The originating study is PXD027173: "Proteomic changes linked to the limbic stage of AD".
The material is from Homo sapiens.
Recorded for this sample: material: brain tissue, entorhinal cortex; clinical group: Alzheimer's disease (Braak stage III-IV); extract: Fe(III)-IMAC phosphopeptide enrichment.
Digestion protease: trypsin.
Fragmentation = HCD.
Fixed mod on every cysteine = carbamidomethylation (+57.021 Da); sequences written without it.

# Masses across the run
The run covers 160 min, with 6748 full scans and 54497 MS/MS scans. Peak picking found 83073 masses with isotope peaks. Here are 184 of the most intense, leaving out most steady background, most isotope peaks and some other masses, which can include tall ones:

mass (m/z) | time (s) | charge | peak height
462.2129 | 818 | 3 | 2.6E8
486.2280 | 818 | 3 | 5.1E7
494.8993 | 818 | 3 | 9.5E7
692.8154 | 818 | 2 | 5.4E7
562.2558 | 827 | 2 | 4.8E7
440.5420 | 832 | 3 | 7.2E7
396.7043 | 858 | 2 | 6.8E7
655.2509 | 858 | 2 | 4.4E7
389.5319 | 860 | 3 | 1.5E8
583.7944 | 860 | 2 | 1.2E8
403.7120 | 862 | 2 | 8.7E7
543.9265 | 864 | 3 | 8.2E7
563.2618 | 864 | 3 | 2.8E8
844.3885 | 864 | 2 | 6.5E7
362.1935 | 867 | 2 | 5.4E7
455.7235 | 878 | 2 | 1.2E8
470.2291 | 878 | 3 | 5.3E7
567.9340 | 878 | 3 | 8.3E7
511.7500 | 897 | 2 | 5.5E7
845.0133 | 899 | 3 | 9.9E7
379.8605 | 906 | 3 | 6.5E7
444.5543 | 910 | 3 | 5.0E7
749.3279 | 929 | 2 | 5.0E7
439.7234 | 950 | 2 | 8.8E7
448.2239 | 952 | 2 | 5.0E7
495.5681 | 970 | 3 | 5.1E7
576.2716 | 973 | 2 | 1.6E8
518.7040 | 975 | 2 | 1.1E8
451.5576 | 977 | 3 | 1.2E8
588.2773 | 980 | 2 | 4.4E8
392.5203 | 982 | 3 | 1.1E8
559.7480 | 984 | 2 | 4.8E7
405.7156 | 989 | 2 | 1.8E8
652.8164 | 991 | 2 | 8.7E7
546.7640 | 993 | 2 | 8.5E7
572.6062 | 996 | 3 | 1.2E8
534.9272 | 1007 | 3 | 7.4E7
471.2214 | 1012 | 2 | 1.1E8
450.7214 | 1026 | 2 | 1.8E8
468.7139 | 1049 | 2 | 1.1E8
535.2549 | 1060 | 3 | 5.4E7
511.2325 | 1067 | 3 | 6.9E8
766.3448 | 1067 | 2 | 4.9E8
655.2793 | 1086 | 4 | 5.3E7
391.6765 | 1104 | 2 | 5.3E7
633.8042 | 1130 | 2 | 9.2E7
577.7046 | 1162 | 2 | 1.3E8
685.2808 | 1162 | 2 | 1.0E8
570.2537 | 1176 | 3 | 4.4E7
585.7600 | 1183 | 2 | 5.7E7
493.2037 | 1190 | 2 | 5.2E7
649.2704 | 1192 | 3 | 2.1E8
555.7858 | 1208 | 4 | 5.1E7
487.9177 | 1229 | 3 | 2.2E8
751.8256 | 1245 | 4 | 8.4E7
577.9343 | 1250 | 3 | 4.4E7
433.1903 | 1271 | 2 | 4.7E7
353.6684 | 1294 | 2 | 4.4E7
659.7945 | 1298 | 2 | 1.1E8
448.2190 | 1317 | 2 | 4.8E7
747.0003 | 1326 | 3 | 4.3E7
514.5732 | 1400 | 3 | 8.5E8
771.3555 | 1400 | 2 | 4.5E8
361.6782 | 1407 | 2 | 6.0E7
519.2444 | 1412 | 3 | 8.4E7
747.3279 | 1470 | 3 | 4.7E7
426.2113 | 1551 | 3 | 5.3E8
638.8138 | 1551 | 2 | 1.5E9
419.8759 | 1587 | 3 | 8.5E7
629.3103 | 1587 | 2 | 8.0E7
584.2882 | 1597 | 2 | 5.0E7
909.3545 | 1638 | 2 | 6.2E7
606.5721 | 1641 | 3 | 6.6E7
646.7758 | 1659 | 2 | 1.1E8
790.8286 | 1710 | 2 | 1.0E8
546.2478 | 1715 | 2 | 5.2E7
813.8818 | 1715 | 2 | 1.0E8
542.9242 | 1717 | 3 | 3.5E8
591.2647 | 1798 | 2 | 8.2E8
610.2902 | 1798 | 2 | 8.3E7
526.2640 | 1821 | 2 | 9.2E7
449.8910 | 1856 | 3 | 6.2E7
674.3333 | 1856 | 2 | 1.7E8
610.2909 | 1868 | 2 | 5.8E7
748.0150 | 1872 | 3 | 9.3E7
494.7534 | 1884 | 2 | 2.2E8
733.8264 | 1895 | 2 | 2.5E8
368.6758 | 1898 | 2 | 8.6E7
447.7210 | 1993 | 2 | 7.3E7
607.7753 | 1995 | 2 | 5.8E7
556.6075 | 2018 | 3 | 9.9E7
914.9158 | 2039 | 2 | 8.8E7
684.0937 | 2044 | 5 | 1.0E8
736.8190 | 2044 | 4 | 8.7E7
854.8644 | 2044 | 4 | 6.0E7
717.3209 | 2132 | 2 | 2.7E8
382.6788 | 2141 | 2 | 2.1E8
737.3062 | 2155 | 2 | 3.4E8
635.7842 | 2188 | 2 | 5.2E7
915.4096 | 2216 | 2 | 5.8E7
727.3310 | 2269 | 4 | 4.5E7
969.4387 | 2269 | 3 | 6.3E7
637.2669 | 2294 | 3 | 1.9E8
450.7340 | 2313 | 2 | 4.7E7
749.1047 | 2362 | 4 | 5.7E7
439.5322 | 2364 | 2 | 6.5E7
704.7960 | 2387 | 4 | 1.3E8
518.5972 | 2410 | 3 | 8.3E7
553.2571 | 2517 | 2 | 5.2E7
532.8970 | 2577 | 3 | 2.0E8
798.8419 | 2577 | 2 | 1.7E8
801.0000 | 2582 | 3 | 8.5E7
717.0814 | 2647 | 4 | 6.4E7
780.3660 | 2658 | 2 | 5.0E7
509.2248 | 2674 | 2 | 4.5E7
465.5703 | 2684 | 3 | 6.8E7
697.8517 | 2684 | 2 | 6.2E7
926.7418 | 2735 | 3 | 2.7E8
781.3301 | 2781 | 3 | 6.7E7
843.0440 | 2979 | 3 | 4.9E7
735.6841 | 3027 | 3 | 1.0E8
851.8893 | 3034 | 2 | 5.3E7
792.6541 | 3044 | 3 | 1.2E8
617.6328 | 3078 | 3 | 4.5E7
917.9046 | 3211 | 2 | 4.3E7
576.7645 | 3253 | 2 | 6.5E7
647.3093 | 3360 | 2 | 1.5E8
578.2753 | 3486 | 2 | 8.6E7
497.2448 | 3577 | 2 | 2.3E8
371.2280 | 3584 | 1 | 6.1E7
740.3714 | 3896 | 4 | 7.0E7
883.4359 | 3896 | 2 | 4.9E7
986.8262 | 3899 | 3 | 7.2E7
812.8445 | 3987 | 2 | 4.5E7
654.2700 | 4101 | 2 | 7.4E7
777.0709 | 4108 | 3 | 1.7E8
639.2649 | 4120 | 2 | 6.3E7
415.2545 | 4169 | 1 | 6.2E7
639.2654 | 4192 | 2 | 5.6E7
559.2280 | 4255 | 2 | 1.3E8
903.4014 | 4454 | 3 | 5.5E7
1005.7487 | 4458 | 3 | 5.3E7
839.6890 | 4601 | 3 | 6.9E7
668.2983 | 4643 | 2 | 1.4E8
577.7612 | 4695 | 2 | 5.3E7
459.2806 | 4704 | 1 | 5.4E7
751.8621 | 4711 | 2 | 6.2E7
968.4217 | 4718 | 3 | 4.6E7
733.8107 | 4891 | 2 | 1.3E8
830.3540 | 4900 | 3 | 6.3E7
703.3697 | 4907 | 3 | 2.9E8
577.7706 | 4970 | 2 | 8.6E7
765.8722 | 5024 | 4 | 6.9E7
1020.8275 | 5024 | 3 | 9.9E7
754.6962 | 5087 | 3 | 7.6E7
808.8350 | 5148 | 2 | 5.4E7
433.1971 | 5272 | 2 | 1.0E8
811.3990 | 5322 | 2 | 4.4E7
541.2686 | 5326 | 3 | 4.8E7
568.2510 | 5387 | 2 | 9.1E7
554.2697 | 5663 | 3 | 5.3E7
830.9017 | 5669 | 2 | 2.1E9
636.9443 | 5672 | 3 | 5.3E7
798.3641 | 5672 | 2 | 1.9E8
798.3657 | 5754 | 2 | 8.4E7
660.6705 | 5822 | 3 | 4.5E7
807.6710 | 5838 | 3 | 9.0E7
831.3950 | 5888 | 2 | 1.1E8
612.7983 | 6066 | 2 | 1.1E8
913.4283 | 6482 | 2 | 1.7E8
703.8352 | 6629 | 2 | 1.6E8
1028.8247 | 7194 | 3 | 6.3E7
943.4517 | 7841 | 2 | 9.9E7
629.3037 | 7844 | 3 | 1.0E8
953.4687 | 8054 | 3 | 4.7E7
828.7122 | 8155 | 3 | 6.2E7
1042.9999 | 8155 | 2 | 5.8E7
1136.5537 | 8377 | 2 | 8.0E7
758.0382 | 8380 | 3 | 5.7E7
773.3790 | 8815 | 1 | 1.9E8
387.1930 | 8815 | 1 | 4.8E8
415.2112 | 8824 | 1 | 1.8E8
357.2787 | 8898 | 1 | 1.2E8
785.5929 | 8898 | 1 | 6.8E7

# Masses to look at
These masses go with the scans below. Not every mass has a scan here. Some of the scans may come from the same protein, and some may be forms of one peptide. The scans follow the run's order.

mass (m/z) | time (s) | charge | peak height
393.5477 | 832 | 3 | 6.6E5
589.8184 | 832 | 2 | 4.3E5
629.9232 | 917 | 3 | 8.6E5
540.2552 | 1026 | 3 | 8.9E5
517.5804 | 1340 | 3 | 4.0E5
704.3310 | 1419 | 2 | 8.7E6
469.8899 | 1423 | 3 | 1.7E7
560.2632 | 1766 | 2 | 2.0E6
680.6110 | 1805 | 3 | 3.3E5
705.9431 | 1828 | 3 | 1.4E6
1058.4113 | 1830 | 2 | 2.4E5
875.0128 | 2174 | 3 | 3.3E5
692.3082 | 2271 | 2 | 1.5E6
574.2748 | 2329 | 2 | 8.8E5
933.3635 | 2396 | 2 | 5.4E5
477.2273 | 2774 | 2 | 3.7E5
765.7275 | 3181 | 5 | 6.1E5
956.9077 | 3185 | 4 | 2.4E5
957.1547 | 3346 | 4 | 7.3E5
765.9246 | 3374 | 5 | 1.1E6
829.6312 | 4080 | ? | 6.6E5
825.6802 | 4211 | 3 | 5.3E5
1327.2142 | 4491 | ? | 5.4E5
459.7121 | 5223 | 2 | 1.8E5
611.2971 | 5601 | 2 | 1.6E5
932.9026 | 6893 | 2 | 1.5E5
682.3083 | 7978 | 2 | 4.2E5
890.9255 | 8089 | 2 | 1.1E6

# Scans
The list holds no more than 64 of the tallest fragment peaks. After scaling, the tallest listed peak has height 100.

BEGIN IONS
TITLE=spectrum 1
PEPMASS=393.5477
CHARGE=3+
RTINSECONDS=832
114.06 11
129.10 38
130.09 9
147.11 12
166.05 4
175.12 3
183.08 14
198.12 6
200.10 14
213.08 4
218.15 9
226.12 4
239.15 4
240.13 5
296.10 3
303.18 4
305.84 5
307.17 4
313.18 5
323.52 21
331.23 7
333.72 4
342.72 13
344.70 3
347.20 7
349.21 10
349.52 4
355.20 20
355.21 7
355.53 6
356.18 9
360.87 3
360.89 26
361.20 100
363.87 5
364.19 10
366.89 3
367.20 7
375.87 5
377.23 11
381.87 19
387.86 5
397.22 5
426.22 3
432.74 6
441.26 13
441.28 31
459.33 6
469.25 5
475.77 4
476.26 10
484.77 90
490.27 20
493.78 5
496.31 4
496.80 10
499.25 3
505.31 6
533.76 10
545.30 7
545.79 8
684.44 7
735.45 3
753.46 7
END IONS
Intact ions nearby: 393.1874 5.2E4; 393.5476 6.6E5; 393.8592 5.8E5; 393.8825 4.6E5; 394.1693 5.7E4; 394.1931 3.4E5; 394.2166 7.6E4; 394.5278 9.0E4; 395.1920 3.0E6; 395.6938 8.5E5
Labelled peaks: [(147.11, "y1"), (218.15, "y2"), (331.23, "y3"), (459.33, "y4"), (684.44, "y6"), (342.72, "y6^2+"), (490.27, "y8^2+"), (200.10, "b2"), (129.10, "y1-18"), (130.09, "y1-17"), (753.46, "y7-98"), (441.28, "y8-98^2+"), (505.31, "y9-98^2+"), (545.30, "y9-18^2+"), (545.79, "y9-17^2+"), (183.08, "b2-17"), (397.22, "b4-98"), (360.89, "precursor-98^3+")]
Sequences that fit:
#1 AQKS[Phospho]PQKIAK, high
Source protein: Band 4.1-like protein 1 (EPB41L1, Q9H4G0)

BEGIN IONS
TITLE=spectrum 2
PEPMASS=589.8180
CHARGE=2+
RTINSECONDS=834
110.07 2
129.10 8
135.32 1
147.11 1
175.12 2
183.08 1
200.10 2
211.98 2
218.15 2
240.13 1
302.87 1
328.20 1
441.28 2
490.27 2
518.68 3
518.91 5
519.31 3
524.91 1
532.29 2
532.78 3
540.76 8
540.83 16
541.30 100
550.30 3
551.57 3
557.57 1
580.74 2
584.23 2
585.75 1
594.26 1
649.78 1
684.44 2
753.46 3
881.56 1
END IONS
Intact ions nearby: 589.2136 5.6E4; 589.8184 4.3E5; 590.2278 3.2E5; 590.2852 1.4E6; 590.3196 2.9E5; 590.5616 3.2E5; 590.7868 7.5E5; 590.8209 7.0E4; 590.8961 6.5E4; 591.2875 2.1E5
Same neutral mass as scan 1, in a different charge state and at about the same time. Recurring here: scan 1's b2, y1, y2, y6 and y8^2+.
Labelled peaks: [(147.11, "y1"), (218.15, "y2"), (684.44, "y6"), (490.27, "y8^2+"), (200.10, "b2"), (328.20, "b3"), (129.10, "y1-18"), (753.46, "y7-98"), (881.56, "y8-98"), (441.28, "y8-98^2+"), (183.08, "b2-17"), (540.83, "precursor-98^2+")]
Sequences that fit:
#1 AQKS[Phospho]PQKIAK, high
Source protein: Band 4.1-like protein 1 (EPB41L1, Q9H4G0)

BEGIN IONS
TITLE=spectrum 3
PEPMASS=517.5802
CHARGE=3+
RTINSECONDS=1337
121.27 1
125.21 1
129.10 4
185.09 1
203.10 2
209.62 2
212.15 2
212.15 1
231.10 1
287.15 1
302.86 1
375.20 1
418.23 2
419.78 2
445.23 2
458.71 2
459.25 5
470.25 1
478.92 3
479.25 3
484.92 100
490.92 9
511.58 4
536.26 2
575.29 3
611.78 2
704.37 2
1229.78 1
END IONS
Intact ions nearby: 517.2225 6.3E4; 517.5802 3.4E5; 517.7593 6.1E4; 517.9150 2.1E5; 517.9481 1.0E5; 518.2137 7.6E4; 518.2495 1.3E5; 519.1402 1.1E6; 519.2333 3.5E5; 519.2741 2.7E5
Labelled peaks: [(704.37, "y6"), (459.25, "y8^2+"), (575.29, "y10-98^2+"), (287.15, "b2-17"), (536.26, "b4-98"), (375.20, "b6-98^2+"), (484.92, "precursor-98^3+"), (511.58, "precursor-18^3+")]
Sequences that fit:
#1 FRYS[Phospho]GRTQAQTR, fairly high
Source protein: Band 4.1-like protein 1 (EPB41L1, Q9H4G0) (or a close relative)

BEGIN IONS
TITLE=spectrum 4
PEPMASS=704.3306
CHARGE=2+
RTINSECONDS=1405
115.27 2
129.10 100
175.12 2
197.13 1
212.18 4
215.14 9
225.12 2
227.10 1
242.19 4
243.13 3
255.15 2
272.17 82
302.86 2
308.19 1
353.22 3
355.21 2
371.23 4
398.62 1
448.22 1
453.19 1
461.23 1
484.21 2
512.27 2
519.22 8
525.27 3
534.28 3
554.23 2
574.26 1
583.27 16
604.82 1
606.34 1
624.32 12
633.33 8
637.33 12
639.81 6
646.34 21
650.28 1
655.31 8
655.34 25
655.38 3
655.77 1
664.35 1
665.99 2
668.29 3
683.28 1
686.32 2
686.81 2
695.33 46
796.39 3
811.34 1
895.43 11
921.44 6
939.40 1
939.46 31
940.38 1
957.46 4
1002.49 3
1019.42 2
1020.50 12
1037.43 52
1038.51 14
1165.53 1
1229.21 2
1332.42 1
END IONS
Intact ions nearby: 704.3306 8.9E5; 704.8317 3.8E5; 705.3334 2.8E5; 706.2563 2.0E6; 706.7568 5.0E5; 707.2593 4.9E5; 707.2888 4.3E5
Labelled peaks: [(175.12, "y1"), (272.17, "y2"), (453.19, "y3"), (554.23, "y4"), (683.28, "y5"), (811.34, "y6"), (940.38, "y7"), (1037.43, "y8"), (519.22, "y8^2+"), (1165.53, "y9"), (583.27, "y9^2+"), (639.81, "y10^2+"), (243.13, "b2"), (371.23, "b3"), (255.15, "y2-17"), (355.21, "y3-98"), (939.46, "y8-98"), (1019.42, "y8-18"), (534.28, "y9-98^2+"), (574.26, "y9-18^2+"), (225.12, "b2-18"), (353.22, "b3-18"), (1038.51, "b9-98"), (215.14, "a2"), (655.34, "precursor-98^2+"), (695.33, "precursor-18^2+"), (227.10, "int. PE"), (242.19, "int. LK"), (484.21, "int. PEQE")]
Sequences that fit:
#1 ELKPEQETT[Phospho]PR, high
Source protein: Band 4.1-like protein 1 (EPB41L1, Q9H4G0)

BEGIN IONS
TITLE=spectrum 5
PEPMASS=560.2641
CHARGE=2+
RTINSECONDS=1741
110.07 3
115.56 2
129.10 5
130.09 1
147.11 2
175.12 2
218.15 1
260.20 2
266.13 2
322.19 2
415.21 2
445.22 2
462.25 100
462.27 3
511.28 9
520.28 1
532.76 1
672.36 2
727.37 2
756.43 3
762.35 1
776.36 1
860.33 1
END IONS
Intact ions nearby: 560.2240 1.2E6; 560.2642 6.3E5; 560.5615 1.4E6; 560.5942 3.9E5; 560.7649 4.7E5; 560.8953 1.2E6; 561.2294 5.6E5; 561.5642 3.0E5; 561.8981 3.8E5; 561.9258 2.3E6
Labelled peaks: [(147.11, "y1"), (260.20, "y2"), (266.13, "b2"), (860.33, "b7"), (129.10, "y1-18"), (130.09, "y1-17"), (756.43, "y7-98"), (762.35, "b7-98"), (511.28, "precursor-98^2+"), (110.07, "imm(H)")]
Sequences that fit:
#1 HQAS[Phospho]INELK, fairly high
Source protein: Band 4.1-like protein 1 (EPB41L1, Q9H4G0)

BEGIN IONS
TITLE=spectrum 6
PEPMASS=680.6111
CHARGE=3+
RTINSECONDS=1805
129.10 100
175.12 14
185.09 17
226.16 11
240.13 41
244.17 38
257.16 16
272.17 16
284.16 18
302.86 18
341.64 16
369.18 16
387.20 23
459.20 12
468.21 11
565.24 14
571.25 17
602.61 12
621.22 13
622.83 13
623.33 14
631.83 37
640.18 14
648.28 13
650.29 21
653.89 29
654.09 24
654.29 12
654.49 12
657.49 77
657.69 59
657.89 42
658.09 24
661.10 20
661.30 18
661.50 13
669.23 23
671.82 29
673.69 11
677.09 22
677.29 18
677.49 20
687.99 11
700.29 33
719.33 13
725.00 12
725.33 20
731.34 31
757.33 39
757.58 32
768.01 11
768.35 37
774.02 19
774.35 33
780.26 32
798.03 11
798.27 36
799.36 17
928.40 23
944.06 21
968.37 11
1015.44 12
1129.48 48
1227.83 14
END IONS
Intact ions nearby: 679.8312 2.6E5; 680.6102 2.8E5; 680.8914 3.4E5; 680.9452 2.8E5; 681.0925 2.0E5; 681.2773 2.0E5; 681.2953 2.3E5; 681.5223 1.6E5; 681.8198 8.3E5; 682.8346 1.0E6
Labelled peaks: [(175.12, "y1"), (387.20, "y3"), (669.23, "y5"), (798.27, "y6"), (968.37, "y8"), (257.16, "b3"), (799.36, "b8"), (928.40, "b9"), (1015.44, "b10"), (1129.48, "b12"), (565.24, "b12^2+"), (571.25, "y5-98"), (700.29, "y6-98"), (780.26, "y6-18"), (240.13, "b3-17")]
Sequences that fit:
#1 KGAPSQDDESGGIEDS[Phospho]PDR, high
Source protein: Band 4.1-like protein 1 (EPB41L1, Q9H4G0)

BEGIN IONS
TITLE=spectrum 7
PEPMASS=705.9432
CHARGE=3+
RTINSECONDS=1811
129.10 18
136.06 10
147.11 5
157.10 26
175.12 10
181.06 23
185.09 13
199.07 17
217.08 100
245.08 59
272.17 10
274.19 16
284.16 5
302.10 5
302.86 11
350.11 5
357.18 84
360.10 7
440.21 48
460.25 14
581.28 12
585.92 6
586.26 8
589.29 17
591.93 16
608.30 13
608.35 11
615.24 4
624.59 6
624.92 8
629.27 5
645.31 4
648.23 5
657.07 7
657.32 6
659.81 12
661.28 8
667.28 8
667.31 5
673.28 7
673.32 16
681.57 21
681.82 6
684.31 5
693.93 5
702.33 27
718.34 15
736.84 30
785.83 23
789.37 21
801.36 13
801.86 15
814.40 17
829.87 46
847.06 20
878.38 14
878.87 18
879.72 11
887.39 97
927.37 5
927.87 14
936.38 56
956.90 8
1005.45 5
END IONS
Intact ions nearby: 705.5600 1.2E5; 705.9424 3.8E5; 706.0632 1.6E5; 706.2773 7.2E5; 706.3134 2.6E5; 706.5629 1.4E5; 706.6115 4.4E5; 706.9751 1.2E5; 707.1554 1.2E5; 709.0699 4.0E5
Labelled peaks: [(175.12, "y1"), (274.19, "y2"), (460.25, "y4"), (589.29, "y5"), (718.34, "y6"), (789.37, "y7"), (1005.45, "y9"), (581.28, "y10^2+"), (645.31, "y11^2+"), (702.33, "y13^2+"), (785.83, "y14^2+"), (936.38, "y17^2+"), (624.59, "y17^3+"), (245.08, "b2"), (360.10, "b3"), (736.84, "y14-98^2+"), (801.36, "y15-98^2+"), (829.87, "y16-98^2+"), (887.39, "y17-98^2+"), (927.37, "y17-18^2+"), (615.24, "b12-98^2+"), (217.08, "a2"), (673.28, "precursor-98^3+"), (302.10, "int. EDG"), (624.92, "y17^3+ isotope"), (801.86, "y15-98^2+ isotope")]
Sequences that fit:
#1 DEDGES[Phospho]GGQRSEAEEGEVR, high
Source protein: Band 4.1-like protein 1 (EPB41L1, Q9H4G0)

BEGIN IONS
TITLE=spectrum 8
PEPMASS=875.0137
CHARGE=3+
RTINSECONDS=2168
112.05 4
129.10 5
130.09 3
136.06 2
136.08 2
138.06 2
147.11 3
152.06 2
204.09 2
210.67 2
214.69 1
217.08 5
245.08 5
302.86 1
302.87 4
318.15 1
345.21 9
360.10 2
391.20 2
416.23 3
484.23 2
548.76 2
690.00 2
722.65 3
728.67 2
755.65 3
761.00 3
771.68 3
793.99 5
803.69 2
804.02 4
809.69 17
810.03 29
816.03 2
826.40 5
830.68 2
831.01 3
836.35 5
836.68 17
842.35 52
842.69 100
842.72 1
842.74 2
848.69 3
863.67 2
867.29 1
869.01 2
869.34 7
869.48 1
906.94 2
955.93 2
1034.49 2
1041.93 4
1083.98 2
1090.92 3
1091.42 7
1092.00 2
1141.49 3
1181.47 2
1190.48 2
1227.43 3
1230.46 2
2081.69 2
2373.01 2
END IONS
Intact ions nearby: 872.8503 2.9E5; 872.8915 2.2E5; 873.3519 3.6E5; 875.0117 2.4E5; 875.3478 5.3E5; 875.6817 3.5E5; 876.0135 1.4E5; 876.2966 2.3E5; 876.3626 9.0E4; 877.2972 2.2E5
Compared with scan 7, this peptide measures about 507.21 Da heavier. The peaks in common include scan 7's b2 and b3. Moved by the same mass, divided by the ion's charge: that scan's y13^2+ to 955.93 (y17^2+ here).
Labelled peaks: [(147.11, "y1"), (345.21, "y3"), (391.20, "y6^2+"), (484.23, "y8^2+"), (548.76, "y9^2+"), (955.93, "y17^2+"), (245.08, "b2"), (360.10, "b3"), (129.10, "y1-18"), (130.09, "y1-17"), (869.48, "y8-98"), (906.94, "y17-98^2+"), (1181.47, "y21-17^2+"), (1090.92, "b20-98^2+"), (1230.46, "b22-17^2+"), (217.08, "a2"), (842.35, "precursor-98^3+"), (869.01, "precursor-18^3+"), (869.34, "precursor-17^3+"), (842.69, "precursor-98^3+ isotope"), (1091.42, "b20-98^2+ isotope")]
Sequences that fit:
#1 DEDGES[Phospho]GGQRSEAEEGEVRT[Phospho]PTK, fairly high
Source protein: Band 4.1-like protein 1 (EPB41L1, Q9H4G0)

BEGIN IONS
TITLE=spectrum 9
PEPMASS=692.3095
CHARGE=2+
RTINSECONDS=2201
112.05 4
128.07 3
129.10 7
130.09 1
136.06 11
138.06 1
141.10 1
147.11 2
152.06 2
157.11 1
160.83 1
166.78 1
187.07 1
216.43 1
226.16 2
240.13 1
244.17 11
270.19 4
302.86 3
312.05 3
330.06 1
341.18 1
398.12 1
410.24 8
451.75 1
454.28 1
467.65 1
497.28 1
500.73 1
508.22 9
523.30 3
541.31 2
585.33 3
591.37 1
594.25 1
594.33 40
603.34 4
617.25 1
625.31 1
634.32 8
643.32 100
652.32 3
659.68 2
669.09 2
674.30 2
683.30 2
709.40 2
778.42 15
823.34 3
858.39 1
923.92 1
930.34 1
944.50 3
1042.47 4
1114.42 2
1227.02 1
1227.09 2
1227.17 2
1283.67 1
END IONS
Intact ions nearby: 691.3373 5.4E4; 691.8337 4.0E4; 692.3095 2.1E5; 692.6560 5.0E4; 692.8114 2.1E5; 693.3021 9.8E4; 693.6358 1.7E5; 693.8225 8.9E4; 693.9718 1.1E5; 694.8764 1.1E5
Labelled peaks: [(147.11, "y1"), (244.17, "y2"), (508.22, "y4"), (930.34, "y8"), (1114.42, "y10"), (270.19, "b2"), (454.28, "b4"), (541.31, "b5"), (709.40, "b7"), (129.10, "y1-18"), (130.09, "y1-17"), (226.16, "y2-18"), (410.24, "y4-98"), (523.30, "b5-18"), (778.42, "b8-98"), (858.39, "b8-18"), (1042.47, "b10-98"), (643.32, "precursor-98^2+"), (683.30, "precursor-18^2+")]
Sequences that fit:
#1 RLPSSPAS[Phospho]PS[Phospho]PK, high
Source protein: Band 4.1-like protein 1 (EPB41L1, Q9H4G0)

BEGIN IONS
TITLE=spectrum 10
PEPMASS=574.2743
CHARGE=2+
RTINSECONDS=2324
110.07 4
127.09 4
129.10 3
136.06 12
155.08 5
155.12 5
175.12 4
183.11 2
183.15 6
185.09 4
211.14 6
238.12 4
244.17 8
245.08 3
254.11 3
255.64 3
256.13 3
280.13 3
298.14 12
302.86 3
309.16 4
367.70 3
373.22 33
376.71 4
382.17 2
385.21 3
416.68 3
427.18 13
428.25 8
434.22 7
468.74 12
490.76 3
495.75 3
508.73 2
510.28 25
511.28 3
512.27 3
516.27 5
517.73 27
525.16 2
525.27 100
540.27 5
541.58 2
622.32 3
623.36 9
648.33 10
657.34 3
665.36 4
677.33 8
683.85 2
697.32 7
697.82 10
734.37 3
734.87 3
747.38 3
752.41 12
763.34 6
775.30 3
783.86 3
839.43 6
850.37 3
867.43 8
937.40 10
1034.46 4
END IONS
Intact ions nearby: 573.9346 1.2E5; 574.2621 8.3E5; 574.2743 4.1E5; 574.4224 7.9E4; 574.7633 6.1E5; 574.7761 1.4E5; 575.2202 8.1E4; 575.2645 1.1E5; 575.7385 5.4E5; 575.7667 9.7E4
Labelled peaks: [(244.17, "y2"), (428.25, "y4"), (763.34, "y7"), (382.17, "y7^2+"), (850.37, "y8"), (937.40, "y9"), (1034.46, "y10"), (517.73, "y10^2+"), (211.14, "b2"), (385.21, "b4"), (129.10, "y1-18"), (665.36, "y7-98"), (416.68, "y8-18^2+"), (839.43, "y9-98"), (468.74, "y10-98^2+"), (508.73, "y10-18^2+"), (622.32, "b7-98"), (183.15, "a2"), (238.12, "int. SPA-18"), (256.13, "int. SPA")]
Sequences that fit:
#1 LPSSPAS[Phospho]PSPK, high
Source protein: Band 4.1-like protein 1 (EPB41L1, Q9H4G0)

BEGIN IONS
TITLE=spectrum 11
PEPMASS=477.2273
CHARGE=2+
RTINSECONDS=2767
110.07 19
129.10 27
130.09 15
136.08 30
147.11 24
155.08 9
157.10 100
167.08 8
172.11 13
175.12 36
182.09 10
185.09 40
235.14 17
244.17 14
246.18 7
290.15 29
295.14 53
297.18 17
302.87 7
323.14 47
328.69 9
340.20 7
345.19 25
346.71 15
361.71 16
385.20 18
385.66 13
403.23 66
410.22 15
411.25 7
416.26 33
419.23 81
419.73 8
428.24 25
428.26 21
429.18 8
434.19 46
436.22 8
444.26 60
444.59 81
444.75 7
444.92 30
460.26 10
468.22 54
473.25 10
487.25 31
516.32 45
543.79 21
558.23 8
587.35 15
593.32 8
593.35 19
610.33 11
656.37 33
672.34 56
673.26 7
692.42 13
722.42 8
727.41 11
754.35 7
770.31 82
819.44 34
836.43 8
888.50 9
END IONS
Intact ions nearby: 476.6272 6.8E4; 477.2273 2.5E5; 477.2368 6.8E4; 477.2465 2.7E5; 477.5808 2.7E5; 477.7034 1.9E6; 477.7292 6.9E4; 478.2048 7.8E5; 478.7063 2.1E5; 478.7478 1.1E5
Labelled peaks: [(175.12, "y1"), (290.15, "y2"), (403.23, "y3"), (516.32, "y4"), (587.35, "y5"), (754.35, "y6"), (656.37, "y6-98"), (328.69, "y6-98^2+"), (727.41, "y7-98"), (182.09, "b2-18"), (172.11, "a2"), (428.24, "precursor-98^2+"), (468.22, "precursor-18^2+")]
Sequences that fit:
#1 QAS[Phospho]ALIDR, high
Source protein: Band 4.1-like protein 1 (EPB41L1, Q9H4G0) (or a close relative)

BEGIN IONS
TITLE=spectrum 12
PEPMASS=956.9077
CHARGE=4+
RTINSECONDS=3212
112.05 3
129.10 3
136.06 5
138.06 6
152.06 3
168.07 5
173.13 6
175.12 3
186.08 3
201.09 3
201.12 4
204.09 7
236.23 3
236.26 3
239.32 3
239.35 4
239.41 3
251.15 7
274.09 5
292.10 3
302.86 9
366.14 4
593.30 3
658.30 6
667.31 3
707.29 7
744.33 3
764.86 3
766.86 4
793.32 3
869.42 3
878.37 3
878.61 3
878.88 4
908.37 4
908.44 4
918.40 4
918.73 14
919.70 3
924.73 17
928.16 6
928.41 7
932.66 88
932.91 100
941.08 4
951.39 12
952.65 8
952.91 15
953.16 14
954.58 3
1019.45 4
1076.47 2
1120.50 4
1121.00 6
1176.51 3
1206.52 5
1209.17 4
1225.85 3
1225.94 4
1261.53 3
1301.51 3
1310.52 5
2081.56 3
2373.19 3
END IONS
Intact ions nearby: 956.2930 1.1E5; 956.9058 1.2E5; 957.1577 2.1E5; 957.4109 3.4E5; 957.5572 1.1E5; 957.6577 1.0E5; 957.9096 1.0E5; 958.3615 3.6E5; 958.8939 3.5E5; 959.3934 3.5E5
Labelled peaks: [(175.12, "y1"), (707.29, "y12^2+"), (793.32, "y14^2+"), (201.12, "b2"), (1120.50, "b22^2+"), (1206.52, "b24^2+"), (658.30, "y12-98^2+"), (744.33, "y14-98^2+"), (878.88, "y17-98^2+"), (173.13, "a2"), (952.65, "precursor-17^4+"), (952.91, "precursor-17^4+ isotope"), (953.16, "precursor-17^4+ 2nd isotope"), (1121.00, "b22^2+ isotope")]
Sequences that fit:
#1 SLDGAEFSRPASVSENHDAGPDGDKRDEDGES[Phospho]GGQR, low
Source protein: Band 4.1-like protein 1 (EPB41L1, Q9H4G0), if the peptide is right

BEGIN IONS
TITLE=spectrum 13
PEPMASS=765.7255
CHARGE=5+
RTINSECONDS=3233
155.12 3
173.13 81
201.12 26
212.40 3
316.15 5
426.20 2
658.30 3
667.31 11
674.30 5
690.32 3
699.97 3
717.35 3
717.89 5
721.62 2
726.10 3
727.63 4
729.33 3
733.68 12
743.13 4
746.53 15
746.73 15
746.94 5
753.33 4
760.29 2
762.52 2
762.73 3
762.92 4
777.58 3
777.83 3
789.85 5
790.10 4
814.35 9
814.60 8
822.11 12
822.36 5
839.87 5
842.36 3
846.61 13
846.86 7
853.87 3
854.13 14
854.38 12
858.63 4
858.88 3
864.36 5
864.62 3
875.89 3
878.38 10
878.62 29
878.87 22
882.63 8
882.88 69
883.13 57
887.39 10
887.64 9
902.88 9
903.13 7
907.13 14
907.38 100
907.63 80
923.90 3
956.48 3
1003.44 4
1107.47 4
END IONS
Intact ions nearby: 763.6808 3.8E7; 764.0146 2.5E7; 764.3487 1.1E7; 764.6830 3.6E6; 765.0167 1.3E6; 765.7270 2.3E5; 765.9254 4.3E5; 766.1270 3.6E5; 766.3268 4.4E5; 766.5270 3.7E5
Labelled peaks: [(690.32, "y7"), (667.31, "y12^2+"), (753.33, "y14^2+"), (699.97, "y20^3+"), (201.12, "b2"), (316.15, "b3"), (864.36, "b16^2+"), (658.30, "y12-18^2+"), (878.87, "y17-18^2+"), (426.20, "b5-18"), (173.13, "a2")]
Sequences that fit:
#1 SLDGAEFS[Phospho]RPASVSENHDAGPDGDKRDEDGESGGQR, very low
#2 SLDGAEFSRPAS[Phospho]VSENHDAGPDGDKRDEDGESGGQR, very low
#3 SLDGAEFSRPASVS[Phospho]ENHDAGPDGDKRDEDGESGGQR, very low
Localization is not certain.
Source protein: Band 4.1-like protein 1 (EPB41L1, Q9H4G0), if the peptide is right

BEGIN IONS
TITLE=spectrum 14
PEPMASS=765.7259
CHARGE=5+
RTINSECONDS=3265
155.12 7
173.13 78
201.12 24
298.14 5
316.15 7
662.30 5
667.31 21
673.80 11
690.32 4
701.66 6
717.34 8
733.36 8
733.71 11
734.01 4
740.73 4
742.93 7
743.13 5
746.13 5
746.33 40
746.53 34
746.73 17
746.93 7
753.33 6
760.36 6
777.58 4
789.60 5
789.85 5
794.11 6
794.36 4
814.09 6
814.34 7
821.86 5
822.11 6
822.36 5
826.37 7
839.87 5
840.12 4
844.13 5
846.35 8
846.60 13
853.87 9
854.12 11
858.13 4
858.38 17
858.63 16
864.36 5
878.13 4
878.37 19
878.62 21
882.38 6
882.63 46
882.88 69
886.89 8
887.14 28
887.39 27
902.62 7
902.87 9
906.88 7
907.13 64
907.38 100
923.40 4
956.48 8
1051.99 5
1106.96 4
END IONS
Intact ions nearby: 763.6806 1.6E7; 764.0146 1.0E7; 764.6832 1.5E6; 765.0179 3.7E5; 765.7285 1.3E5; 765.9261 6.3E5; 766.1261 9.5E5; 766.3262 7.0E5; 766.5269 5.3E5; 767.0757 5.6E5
Labelled peaks: [(690.32, "y7"), (667.31, "y12^2+"), (753.33, "y14^2+"), (923.40, "y18^2+"), (201.12, "b2"), (316.15, "b3"), (864.36, "b16^2+"), (298.14, "b3-18"), (173.13, "a2"), (746.13, "precursor-98^5+")]
Sequences that fit:
#1 SLDGAEFS[Phospho]RPASVSENHDAGPDGDKRDEDGESGGQR, very low
#2 SLDGAEFSRPAS[Phospho]VSENHDAGPDGDKRDEDGESGGQR, very low
#3 SLDGAEFSRPASVS[Phospho]ENHDAGPDGDKRDEDGESGGQR, very low
Localization is not certain.
Source protein: Band 4.1-like protein 1 (EPB41L1, Q9H4G0), if the peptide is right

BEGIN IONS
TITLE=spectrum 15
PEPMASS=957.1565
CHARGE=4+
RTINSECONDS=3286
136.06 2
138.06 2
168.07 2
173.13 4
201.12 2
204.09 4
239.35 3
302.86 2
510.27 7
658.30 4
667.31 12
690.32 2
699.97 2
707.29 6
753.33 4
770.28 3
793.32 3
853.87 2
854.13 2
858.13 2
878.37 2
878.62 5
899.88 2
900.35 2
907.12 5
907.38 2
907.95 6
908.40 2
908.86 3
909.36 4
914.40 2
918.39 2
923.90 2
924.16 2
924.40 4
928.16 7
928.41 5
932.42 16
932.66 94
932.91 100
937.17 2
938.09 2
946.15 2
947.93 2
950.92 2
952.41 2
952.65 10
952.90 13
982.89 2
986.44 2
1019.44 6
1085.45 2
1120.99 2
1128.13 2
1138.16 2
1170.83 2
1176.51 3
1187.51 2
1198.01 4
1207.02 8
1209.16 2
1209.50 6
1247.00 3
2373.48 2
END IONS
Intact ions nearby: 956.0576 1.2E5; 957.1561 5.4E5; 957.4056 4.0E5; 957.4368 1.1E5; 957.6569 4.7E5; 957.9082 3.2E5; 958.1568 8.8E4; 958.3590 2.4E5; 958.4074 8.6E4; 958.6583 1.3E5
Labelled peaks: [(770.28, "y7"), (707.29, "y12^2+"), (793.32, "y14^2+"), (201.12, "b2"), (1187.51, "y11-98"), (658.30, "y12-98^2+"), (914.40, "y18-98^2+"), (1198.01, "b24-17^2+"), (173.13, "a2"), (932.42, "precursor-98^4+"), (952.41, "precursor-18^4+"), (952.65, "precursor-17^4+"), (932.66, "precursor-98^4+ isotope"), (932.91, "precursor-98^4+ 2nd isotope"), (952.90, "precursor-17^4+ isotope")]
Sequences that fit:
#1 SLDGAEFSRPASVSENHDAGPDGDKRDEDGES[Phospho]GGQR picked at isotope +1, low
Source protein: Band 4.1-like protein 1 (EPB41L1, Q9H4G0), if the peptide is right

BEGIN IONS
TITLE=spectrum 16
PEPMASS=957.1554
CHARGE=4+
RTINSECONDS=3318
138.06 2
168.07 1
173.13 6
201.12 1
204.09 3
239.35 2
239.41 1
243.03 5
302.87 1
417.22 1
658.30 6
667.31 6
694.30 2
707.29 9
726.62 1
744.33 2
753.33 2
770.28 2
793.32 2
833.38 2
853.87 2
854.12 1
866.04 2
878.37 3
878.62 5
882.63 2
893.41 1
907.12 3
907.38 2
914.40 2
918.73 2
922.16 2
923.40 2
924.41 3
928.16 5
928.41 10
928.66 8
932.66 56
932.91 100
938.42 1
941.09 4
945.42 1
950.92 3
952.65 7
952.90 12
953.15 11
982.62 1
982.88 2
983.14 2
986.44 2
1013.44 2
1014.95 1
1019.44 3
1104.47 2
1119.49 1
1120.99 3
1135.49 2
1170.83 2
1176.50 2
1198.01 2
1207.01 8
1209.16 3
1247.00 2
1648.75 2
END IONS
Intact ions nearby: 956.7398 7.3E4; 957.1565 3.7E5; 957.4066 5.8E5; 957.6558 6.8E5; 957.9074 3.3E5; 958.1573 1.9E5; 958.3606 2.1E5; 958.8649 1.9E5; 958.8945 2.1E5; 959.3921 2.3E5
Labelled peaks: [(417.22, "y4"), (770.28, "y7"), (707.29, "y12^2+"), (793.32, "y14^2+"), (726.62, "y20^3+"), (201.12, "b2"), (658.30, "y12-98^2+"), (744.33, "y14-98^2+"), (914.40, "y18-98^2+"), (1198.01, "b24-17^2+"), (173.13, "a2"), (952.65, "precursor-17^4+"), (952.90, "precursor-17^4+ isotope"), (953.15, "precursor-17^4+ 2nd isotope")]
Sequences that fit:
#1 SLDGAEFSRPASVSENHDAGPDGDKRDEDGES[Phospho]GGQR picked at isotope +1, low
Source protein: Band 4.1-like protein 1 (EPB41L1, Q9H4G0), if the peptide is right

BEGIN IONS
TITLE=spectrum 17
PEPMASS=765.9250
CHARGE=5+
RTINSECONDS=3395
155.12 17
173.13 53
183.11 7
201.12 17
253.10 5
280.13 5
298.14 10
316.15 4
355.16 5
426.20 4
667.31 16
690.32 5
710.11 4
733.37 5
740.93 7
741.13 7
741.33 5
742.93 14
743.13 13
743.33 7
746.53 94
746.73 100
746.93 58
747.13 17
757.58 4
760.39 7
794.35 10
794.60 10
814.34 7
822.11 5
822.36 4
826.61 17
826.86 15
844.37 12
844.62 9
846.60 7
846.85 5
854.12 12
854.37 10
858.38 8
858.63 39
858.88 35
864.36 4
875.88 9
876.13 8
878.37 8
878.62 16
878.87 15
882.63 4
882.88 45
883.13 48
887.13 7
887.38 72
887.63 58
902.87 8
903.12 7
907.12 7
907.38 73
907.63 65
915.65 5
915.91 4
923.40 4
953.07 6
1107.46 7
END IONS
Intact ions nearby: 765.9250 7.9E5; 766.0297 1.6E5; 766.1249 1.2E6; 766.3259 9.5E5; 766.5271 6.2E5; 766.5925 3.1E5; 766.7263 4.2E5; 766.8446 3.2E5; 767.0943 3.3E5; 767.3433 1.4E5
Labelled peaks: [(690.32, "y7"), (667.31, "y12^2+"), (923.40, "y18^2+"), (201.12, "b2"), (316.15, "b3"), (183.11, "b2-18"), (298.14, "b3-18"), (355.16, "b4-18"), (426.20, "b5-18"), (173.13, "a2")]
Sequences that fit:
#1 SLDGAEFSRPAS[Phospho]VSEN[Deamidated]HDAGPDGDKRDEDGESGGQR, very low
#2 SLDGAEFS[Phospho]RPASVSENHDAGPDGDKRDEDGESGGQR picked at isotope +1, very low
#3 SLDGAEFSRPAS[Phospho]VSENHDAGPDGDKRDEDGESGGQR picked at isotope +1, very low
#4 SLDGAEFSRPASVS[Phospho]ENHDAGPDGDKRDEDGESGGQR picked at isotope +1, very low
Source protein: Band 4.1-like protein 1 (EPB41L1, Q9H4G0), if the peptide is right

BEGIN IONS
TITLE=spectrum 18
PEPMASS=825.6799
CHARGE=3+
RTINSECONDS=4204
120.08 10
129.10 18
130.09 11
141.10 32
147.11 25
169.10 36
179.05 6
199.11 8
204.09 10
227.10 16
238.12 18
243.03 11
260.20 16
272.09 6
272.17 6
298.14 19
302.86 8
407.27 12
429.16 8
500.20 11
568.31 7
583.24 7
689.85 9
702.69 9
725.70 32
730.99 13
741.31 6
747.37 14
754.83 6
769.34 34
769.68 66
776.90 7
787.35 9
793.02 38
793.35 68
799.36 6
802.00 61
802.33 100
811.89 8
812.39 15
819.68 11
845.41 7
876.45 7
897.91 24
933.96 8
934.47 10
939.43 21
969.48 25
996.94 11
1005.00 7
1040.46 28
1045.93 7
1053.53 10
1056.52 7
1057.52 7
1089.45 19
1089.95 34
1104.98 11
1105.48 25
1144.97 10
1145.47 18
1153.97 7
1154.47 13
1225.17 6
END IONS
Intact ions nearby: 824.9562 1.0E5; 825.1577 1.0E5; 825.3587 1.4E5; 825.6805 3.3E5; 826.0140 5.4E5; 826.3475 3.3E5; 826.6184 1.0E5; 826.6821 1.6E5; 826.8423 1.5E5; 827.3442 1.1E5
Labelled peaks: [(147.11, "y1"), (260.20, "y2"), (407.27, "y3"), (568.31, "y9^2+"), (689.85, "y11^2+"), (747.37, "y12^2+"), (811.89, "y13^2+"), (897.91, "y15^2+"), (1045.93, "y17^2+"), (1089.45, "y18^2+"), (1153.97, "y19^2+"), (802.00, "y20^3+"), (169.10, "b2"), (298.14, "b3"), (500.20, "b5"), (129.10, "y1-18"), (130.09, "y1-17"), (939.43, "y16-98^2+"), (996.94, "y17-98^2+"), (1040.46, "y18-98^2+"), (1104.98, "y19-98^2+"), (1144.97, "y19-18^2+"), (1145.47, "y19-17^2+"), (583.24, "b6-98"), (141.10, "a2"), (793.02, "precursor-98^3+"), (819.68, "precursor-18^3+"), (429.16, "int. PESD"), (120.08, "imm(F)"), (793.35, "precursor-98^3+ isotope"), (802.33, "y20^3+ isotope"), (812.39, "y13^2+ isotope"), (1089.95, "y18^2+ isotope"), (1105.48, "y19-98^2+ isotope"), (1154.47, "y19^2+ isotope")]
Sequences that fit:
#1 APESDT[Phospho]GDEDQDQERDTVFLK, high
Source protein: Band 4.1-like protein 1 (EPB41L1, Q9H4G0)

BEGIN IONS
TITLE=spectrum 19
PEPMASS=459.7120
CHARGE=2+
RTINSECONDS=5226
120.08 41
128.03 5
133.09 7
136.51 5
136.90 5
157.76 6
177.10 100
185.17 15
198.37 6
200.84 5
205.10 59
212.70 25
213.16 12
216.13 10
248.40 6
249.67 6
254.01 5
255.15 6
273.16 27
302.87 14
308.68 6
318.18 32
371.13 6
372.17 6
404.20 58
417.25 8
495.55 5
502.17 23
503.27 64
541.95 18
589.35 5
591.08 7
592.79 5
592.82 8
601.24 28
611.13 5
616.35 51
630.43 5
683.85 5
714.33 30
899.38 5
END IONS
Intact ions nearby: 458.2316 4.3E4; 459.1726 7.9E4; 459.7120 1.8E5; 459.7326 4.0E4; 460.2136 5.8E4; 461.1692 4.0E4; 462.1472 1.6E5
Labelled peaks: [(371.13, "y3"), (502.17, "y4"), (601.24, "y5"), (714.33, "y6"), (205.10, "b2"), (318.18, "b3"), (417.25, "b4"), (216.13, "y2-98"), (273.16, "y3-98"), (404.20, "y4-98"), (503.27, "y5-98"), (616.35, "y6-98"), (308.68, "y6-98^2+"), (177.10, "a2"), (185.17, "int. LV-28"), (213.16, "int. LV"), (120.08, "imm(F)")]
Sequences that fit:
#1 GFLVMGS[Phospho]K, high
Source protein: Band 4.1-like protein 1 (EPB41L1, Q9H4G0)

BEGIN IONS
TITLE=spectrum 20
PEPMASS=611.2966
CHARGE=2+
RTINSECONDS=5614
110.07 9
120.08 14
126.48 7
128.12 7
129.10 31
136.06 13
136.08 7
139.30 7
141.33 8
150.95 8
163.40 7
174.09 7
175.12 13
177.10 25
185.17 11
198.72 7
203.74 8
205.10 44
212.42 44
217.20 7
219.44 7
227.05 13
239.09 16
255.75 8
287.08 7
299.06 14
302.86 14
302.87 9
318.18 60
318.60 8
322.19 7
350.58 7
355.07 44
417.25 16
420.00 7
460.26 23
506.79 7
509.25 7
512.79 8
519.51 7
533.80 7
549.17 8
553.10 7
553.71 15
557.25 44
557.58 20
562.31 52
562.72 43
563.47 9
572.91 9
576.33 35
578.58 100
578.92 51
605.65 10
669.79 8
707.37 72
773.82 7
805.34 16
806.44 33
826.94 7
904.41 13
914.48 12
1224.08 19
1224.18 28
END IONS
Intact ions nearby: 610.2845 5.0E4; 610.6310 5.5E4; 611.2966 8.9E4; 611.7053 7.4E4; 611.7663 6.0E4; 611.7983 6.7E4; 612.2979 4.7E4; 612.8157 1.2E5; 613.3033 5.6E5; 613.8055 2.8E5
Compared with scan 19, the neutral mass is about 303.17 Da heavier. Recurring here: that scan's b2, b3 and b4. Shifted by that mass: that scan's y4 to 805.34 (y6 here), y5 to 904.41 (y7 here).
Labelled peaks: [(175.12, "y1"), (322.19, "y2"), (805.34, "y6"), (904.41, "y7"), (509.25, "y8^2+"), (205.10, "b2"), (318.18, "b3"), (417.25, "b4"), (576.33, "y5-98"), (707.37, "y6-98"), (806.44, "y7-98"), (460.26, "y8-98^2+"), (533.80, "y9-98^2+"), (177.10, "a2"), (562.31, "precursor-98^2+"), (120.08, "imm(F)")]
Sequences that fit:
#1 GFLVMGS[Phospho]KFR, high
Source protein: Band 4.1-like protein 1 (EPB41L1, Q9H4G0)

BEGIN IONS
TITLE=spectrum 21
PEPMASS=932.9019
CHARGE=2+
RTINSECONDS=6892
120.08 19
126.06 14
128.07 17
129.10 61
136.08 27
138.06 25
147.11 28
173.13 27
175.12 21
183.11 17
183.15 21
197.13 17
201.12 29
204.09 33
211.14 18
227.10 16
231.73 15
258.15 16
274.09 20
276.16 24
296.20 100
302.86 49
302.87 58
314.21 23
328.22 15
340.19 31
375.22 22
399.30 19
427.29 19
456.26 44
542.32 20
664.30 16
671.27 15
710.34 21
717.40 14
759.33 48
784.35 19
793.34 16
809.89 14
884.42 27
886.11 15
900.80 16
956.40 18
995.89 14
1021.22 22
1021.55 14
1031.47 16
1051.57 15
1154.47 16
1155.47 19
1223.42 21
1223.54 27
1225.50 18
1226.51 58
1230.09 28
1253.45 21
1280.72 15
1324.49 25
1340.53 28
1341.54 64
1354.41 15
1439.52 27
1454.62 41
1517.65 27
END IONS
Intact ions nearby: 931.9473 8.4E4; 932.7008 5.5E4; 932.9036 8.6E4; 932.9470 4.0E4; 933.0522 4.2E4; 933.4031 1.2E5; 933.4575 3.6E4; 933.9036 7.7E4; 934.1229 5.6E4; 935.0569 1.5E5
Labelled peaks: [(147.11, "y1"), (276.16, "y2"), (375.22, "y3"), (664.30, "y5"), (793.34, "y6"), (956.40, "y7"), (201.12, "b2"), (314.21, "b3"), (427.29, "b4"), (542.32, "b5"), (129.10, "y1-18"), (258.15, "y2-18"), (1154.47, "y9-98"), (1225.50, "y10-98"), (1340.53, "y11-98"), (183.11, "b2-18"), (296.20, "b3-18"), (173.13, "a2"), (399.30, "a4"), (328.22, "int. TLL"), (136.08, "imm(Y)"), (1155.47, "y9-98 isotope")]
Sequences that fit:
#1 VTLLDAS[Phospho]EYECEVEK, high
Source protein: Band 4.1-like protein 1 (EPB41L1, Q9H4G0)

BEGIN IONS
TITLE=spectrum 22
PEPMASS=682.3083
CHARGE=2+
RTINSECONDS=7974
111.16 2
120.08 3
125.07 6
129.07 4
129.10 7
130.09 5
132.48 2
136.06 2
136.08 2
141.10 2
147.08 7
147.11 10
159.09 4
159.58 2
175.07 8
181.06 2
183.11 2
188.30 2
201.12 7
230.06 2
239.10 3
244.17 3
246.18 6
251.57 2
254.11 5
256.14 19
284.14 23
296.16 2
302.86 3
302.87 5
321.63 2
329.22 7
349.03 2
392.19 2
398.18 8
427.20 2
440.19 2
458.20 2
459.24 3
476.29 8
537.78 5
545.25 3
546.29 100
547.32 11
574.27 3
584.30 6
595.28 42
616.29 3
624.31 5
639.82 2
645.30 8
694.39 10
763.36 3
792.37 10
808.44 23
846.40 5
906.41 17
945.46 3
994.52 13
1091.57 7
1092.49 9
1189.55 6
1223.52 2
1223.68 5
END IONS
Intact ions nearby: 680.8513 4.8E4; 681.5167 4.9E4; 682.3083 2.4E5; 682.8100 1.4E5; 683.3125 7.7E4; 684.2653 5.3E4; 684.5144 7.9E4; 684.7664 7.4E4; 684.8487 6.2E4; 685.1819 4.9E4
Labelled peaks: [(147.11, "y1"), (246.18, "y2"), (427.20, "y3"), (574.27, "y4"), (645.30, "y5"), (792.37, "y6"), (906.41, "y7"), (1092.49, "y8"), (1189.55, "y9"), (595.28, "y9^2+"), (175.07, "b2"), (458.20, "b4"), (129.10, "y1-18"), (130.09, "y1-17"), (329.22, "y3-98"), (476.29, "y4-98"), (547.32, "y5-98"), (694.39, "y6-98"), (808.44, "y7-98"), (994.52, "y8-98"), (1091.57, "y9-98"), (546.29, "y9-98^2+"), (254.11, "b3-18"), (440.19, "b4-18"), (147.08, "a2"), (256.14, "int. PW-28"), (284.14, "int. PW"), (398.18, "int. PWN"), (545.25, "int. PWNF"), (616.29, "int. PWNFA"), (763.36, "int. PWNFAF"), (120.08, "imm(F)"), (159.09, "imm(W)")]
Sequences that fit:
#1 SSPWNFAFT[Phospho]VK, high
Source protein: Band 4.1-like protein 1 (EPB41L1, Q9H4G0)

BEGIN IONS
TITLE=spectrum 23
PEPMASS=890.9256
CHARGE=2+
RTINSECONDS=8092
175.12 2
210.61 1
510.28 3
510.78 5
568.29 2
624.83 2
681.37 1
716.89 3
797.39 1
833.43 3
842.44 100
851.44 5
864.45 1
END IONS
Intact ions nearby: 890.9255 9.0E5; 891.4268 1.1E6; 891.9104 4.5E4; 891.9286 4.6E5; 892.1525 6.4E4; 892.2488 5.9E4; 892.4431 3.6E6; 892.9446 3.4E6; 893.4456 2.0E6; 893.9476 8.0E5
Labelled peaks: [(175.12, "y1"), (510.28, "y8^2+")]
Sequences that fit:
#1 [Gln->pyro-Glu]-QAS[Phospho]ALIDRPAPFFER, low
Source protein: Band 4.1-like protein 1 (EPB41L1, Q9H4G0), if the peptide is right

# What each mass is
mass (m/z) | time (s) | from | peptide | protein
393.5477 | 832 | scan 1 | AQKS[Phospho]PQKIAK | EPB41L1
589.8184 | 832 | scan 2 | AQKS[Phospho]PQKIAK | EPB41L1
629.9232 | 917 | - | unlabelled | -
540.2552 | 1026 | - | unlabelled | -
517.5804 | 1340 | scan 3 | FRYS[Phospho]GRTQAQTR | EPB41L1 (or a close relative)
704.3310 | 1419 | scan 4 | ELKPEQETT[Phospho]PR | EPB41L1
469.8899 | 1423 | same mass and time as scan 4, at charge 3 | ELKPEQETT[Phospho]PR | EPB41L1
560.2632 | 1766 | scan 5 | HQAS[Phospho]INELK | EPB41L1
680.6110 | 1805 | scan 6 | KGAPSQDDESGGIEDS[Phospho]PDR | EPB41L1
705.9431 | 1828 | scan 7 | DEDGES[Phospho]GGQRSEAEEGEVR | EPB41L1
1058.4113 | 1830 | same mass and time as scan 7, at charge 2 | DEDGES[Phospho]GGQRSEAEEGEVR | EPB41L1
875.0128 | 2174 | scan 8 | DEDGES[Phospho]GGQRSEAEEGEVRT[Phospho]PTK | EPB41L1
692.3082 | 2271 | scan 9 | RLPSSPAS[Phospho]PS[Phospho]PK | EPB41L1
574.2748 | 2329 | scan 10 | LPSSPAS[Phospho]PSPK | EPB41L1
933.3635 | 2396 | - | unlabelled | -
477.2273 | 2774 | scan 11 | QAS[Phospho]ALIDR | EPB41L1 (or a close relative)
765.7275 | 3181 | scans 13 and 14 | SLDGAEFS[Phospho]RPASVSENHDAGPDGDKRDEDGESGGQR (only a guess) | EPB41L1, if the peptide is right
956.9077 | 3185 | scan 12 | SLDGAEFSRPASVSENHDAGPDGDKRDEDGES[Phospho]GGQR (uncertain) | EPB41L1, if the peptide is right
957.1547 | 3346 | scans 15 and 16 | SLDGAEFSRPASVSENHDAGPDGDKRDEDGES[Phospho]GGQR picked at isotope +1 (uncertain) | EPB41L1, if the peptide is right
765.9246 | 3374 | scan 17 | SLDGAEFSRPAS[Phospho]VSEN[Deamidated]HDAGPDGDKRDEDGESGGQR (only a guess) | EPB41L1, if the peptide is right
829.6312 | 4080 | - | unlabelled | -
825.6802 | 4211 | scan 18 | APESDT[Phospho]GDEDQDQERDTVFLK | EPB41L1
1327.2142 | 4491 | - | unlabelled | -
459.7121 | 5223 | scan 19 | GFLVMGS[Phospho]K | EPB41L1
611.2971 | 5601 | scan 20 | GFLVMGS[Phospho]KFR | EPB41L1
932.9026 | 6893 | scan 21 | VTLLDAS[Phospho]EYECEVEK | EPB41L1
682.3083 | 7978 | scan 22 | SSPWNFAFT[Phospho]VK | EPB41L1
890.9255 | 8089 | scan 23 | [Gln->pyro-Glu]-QAS[Phospho]ALIDRPAPFFER (uncertain) | EPB41L1, if the peptide is right

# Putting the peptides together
- Scans 1, 2, 3, 4, 5, 6, 7, 8, 9, 10, 11, 18, 19, 20, 21 and 22: 15 peptides of Band 4.1-like protein 1 (EPB41L1, Q9H4G0). These scans cover residues 83-92, 101-115, 164-174, 385-412, 456-478, 481-491, 507-515, 537-548, 575-595 and 663-681 of its 881 residues. 2 of the peptides could also come from a close relative. Scans 12, 13, 14, 15, 16, 17 and 23 may belong here too.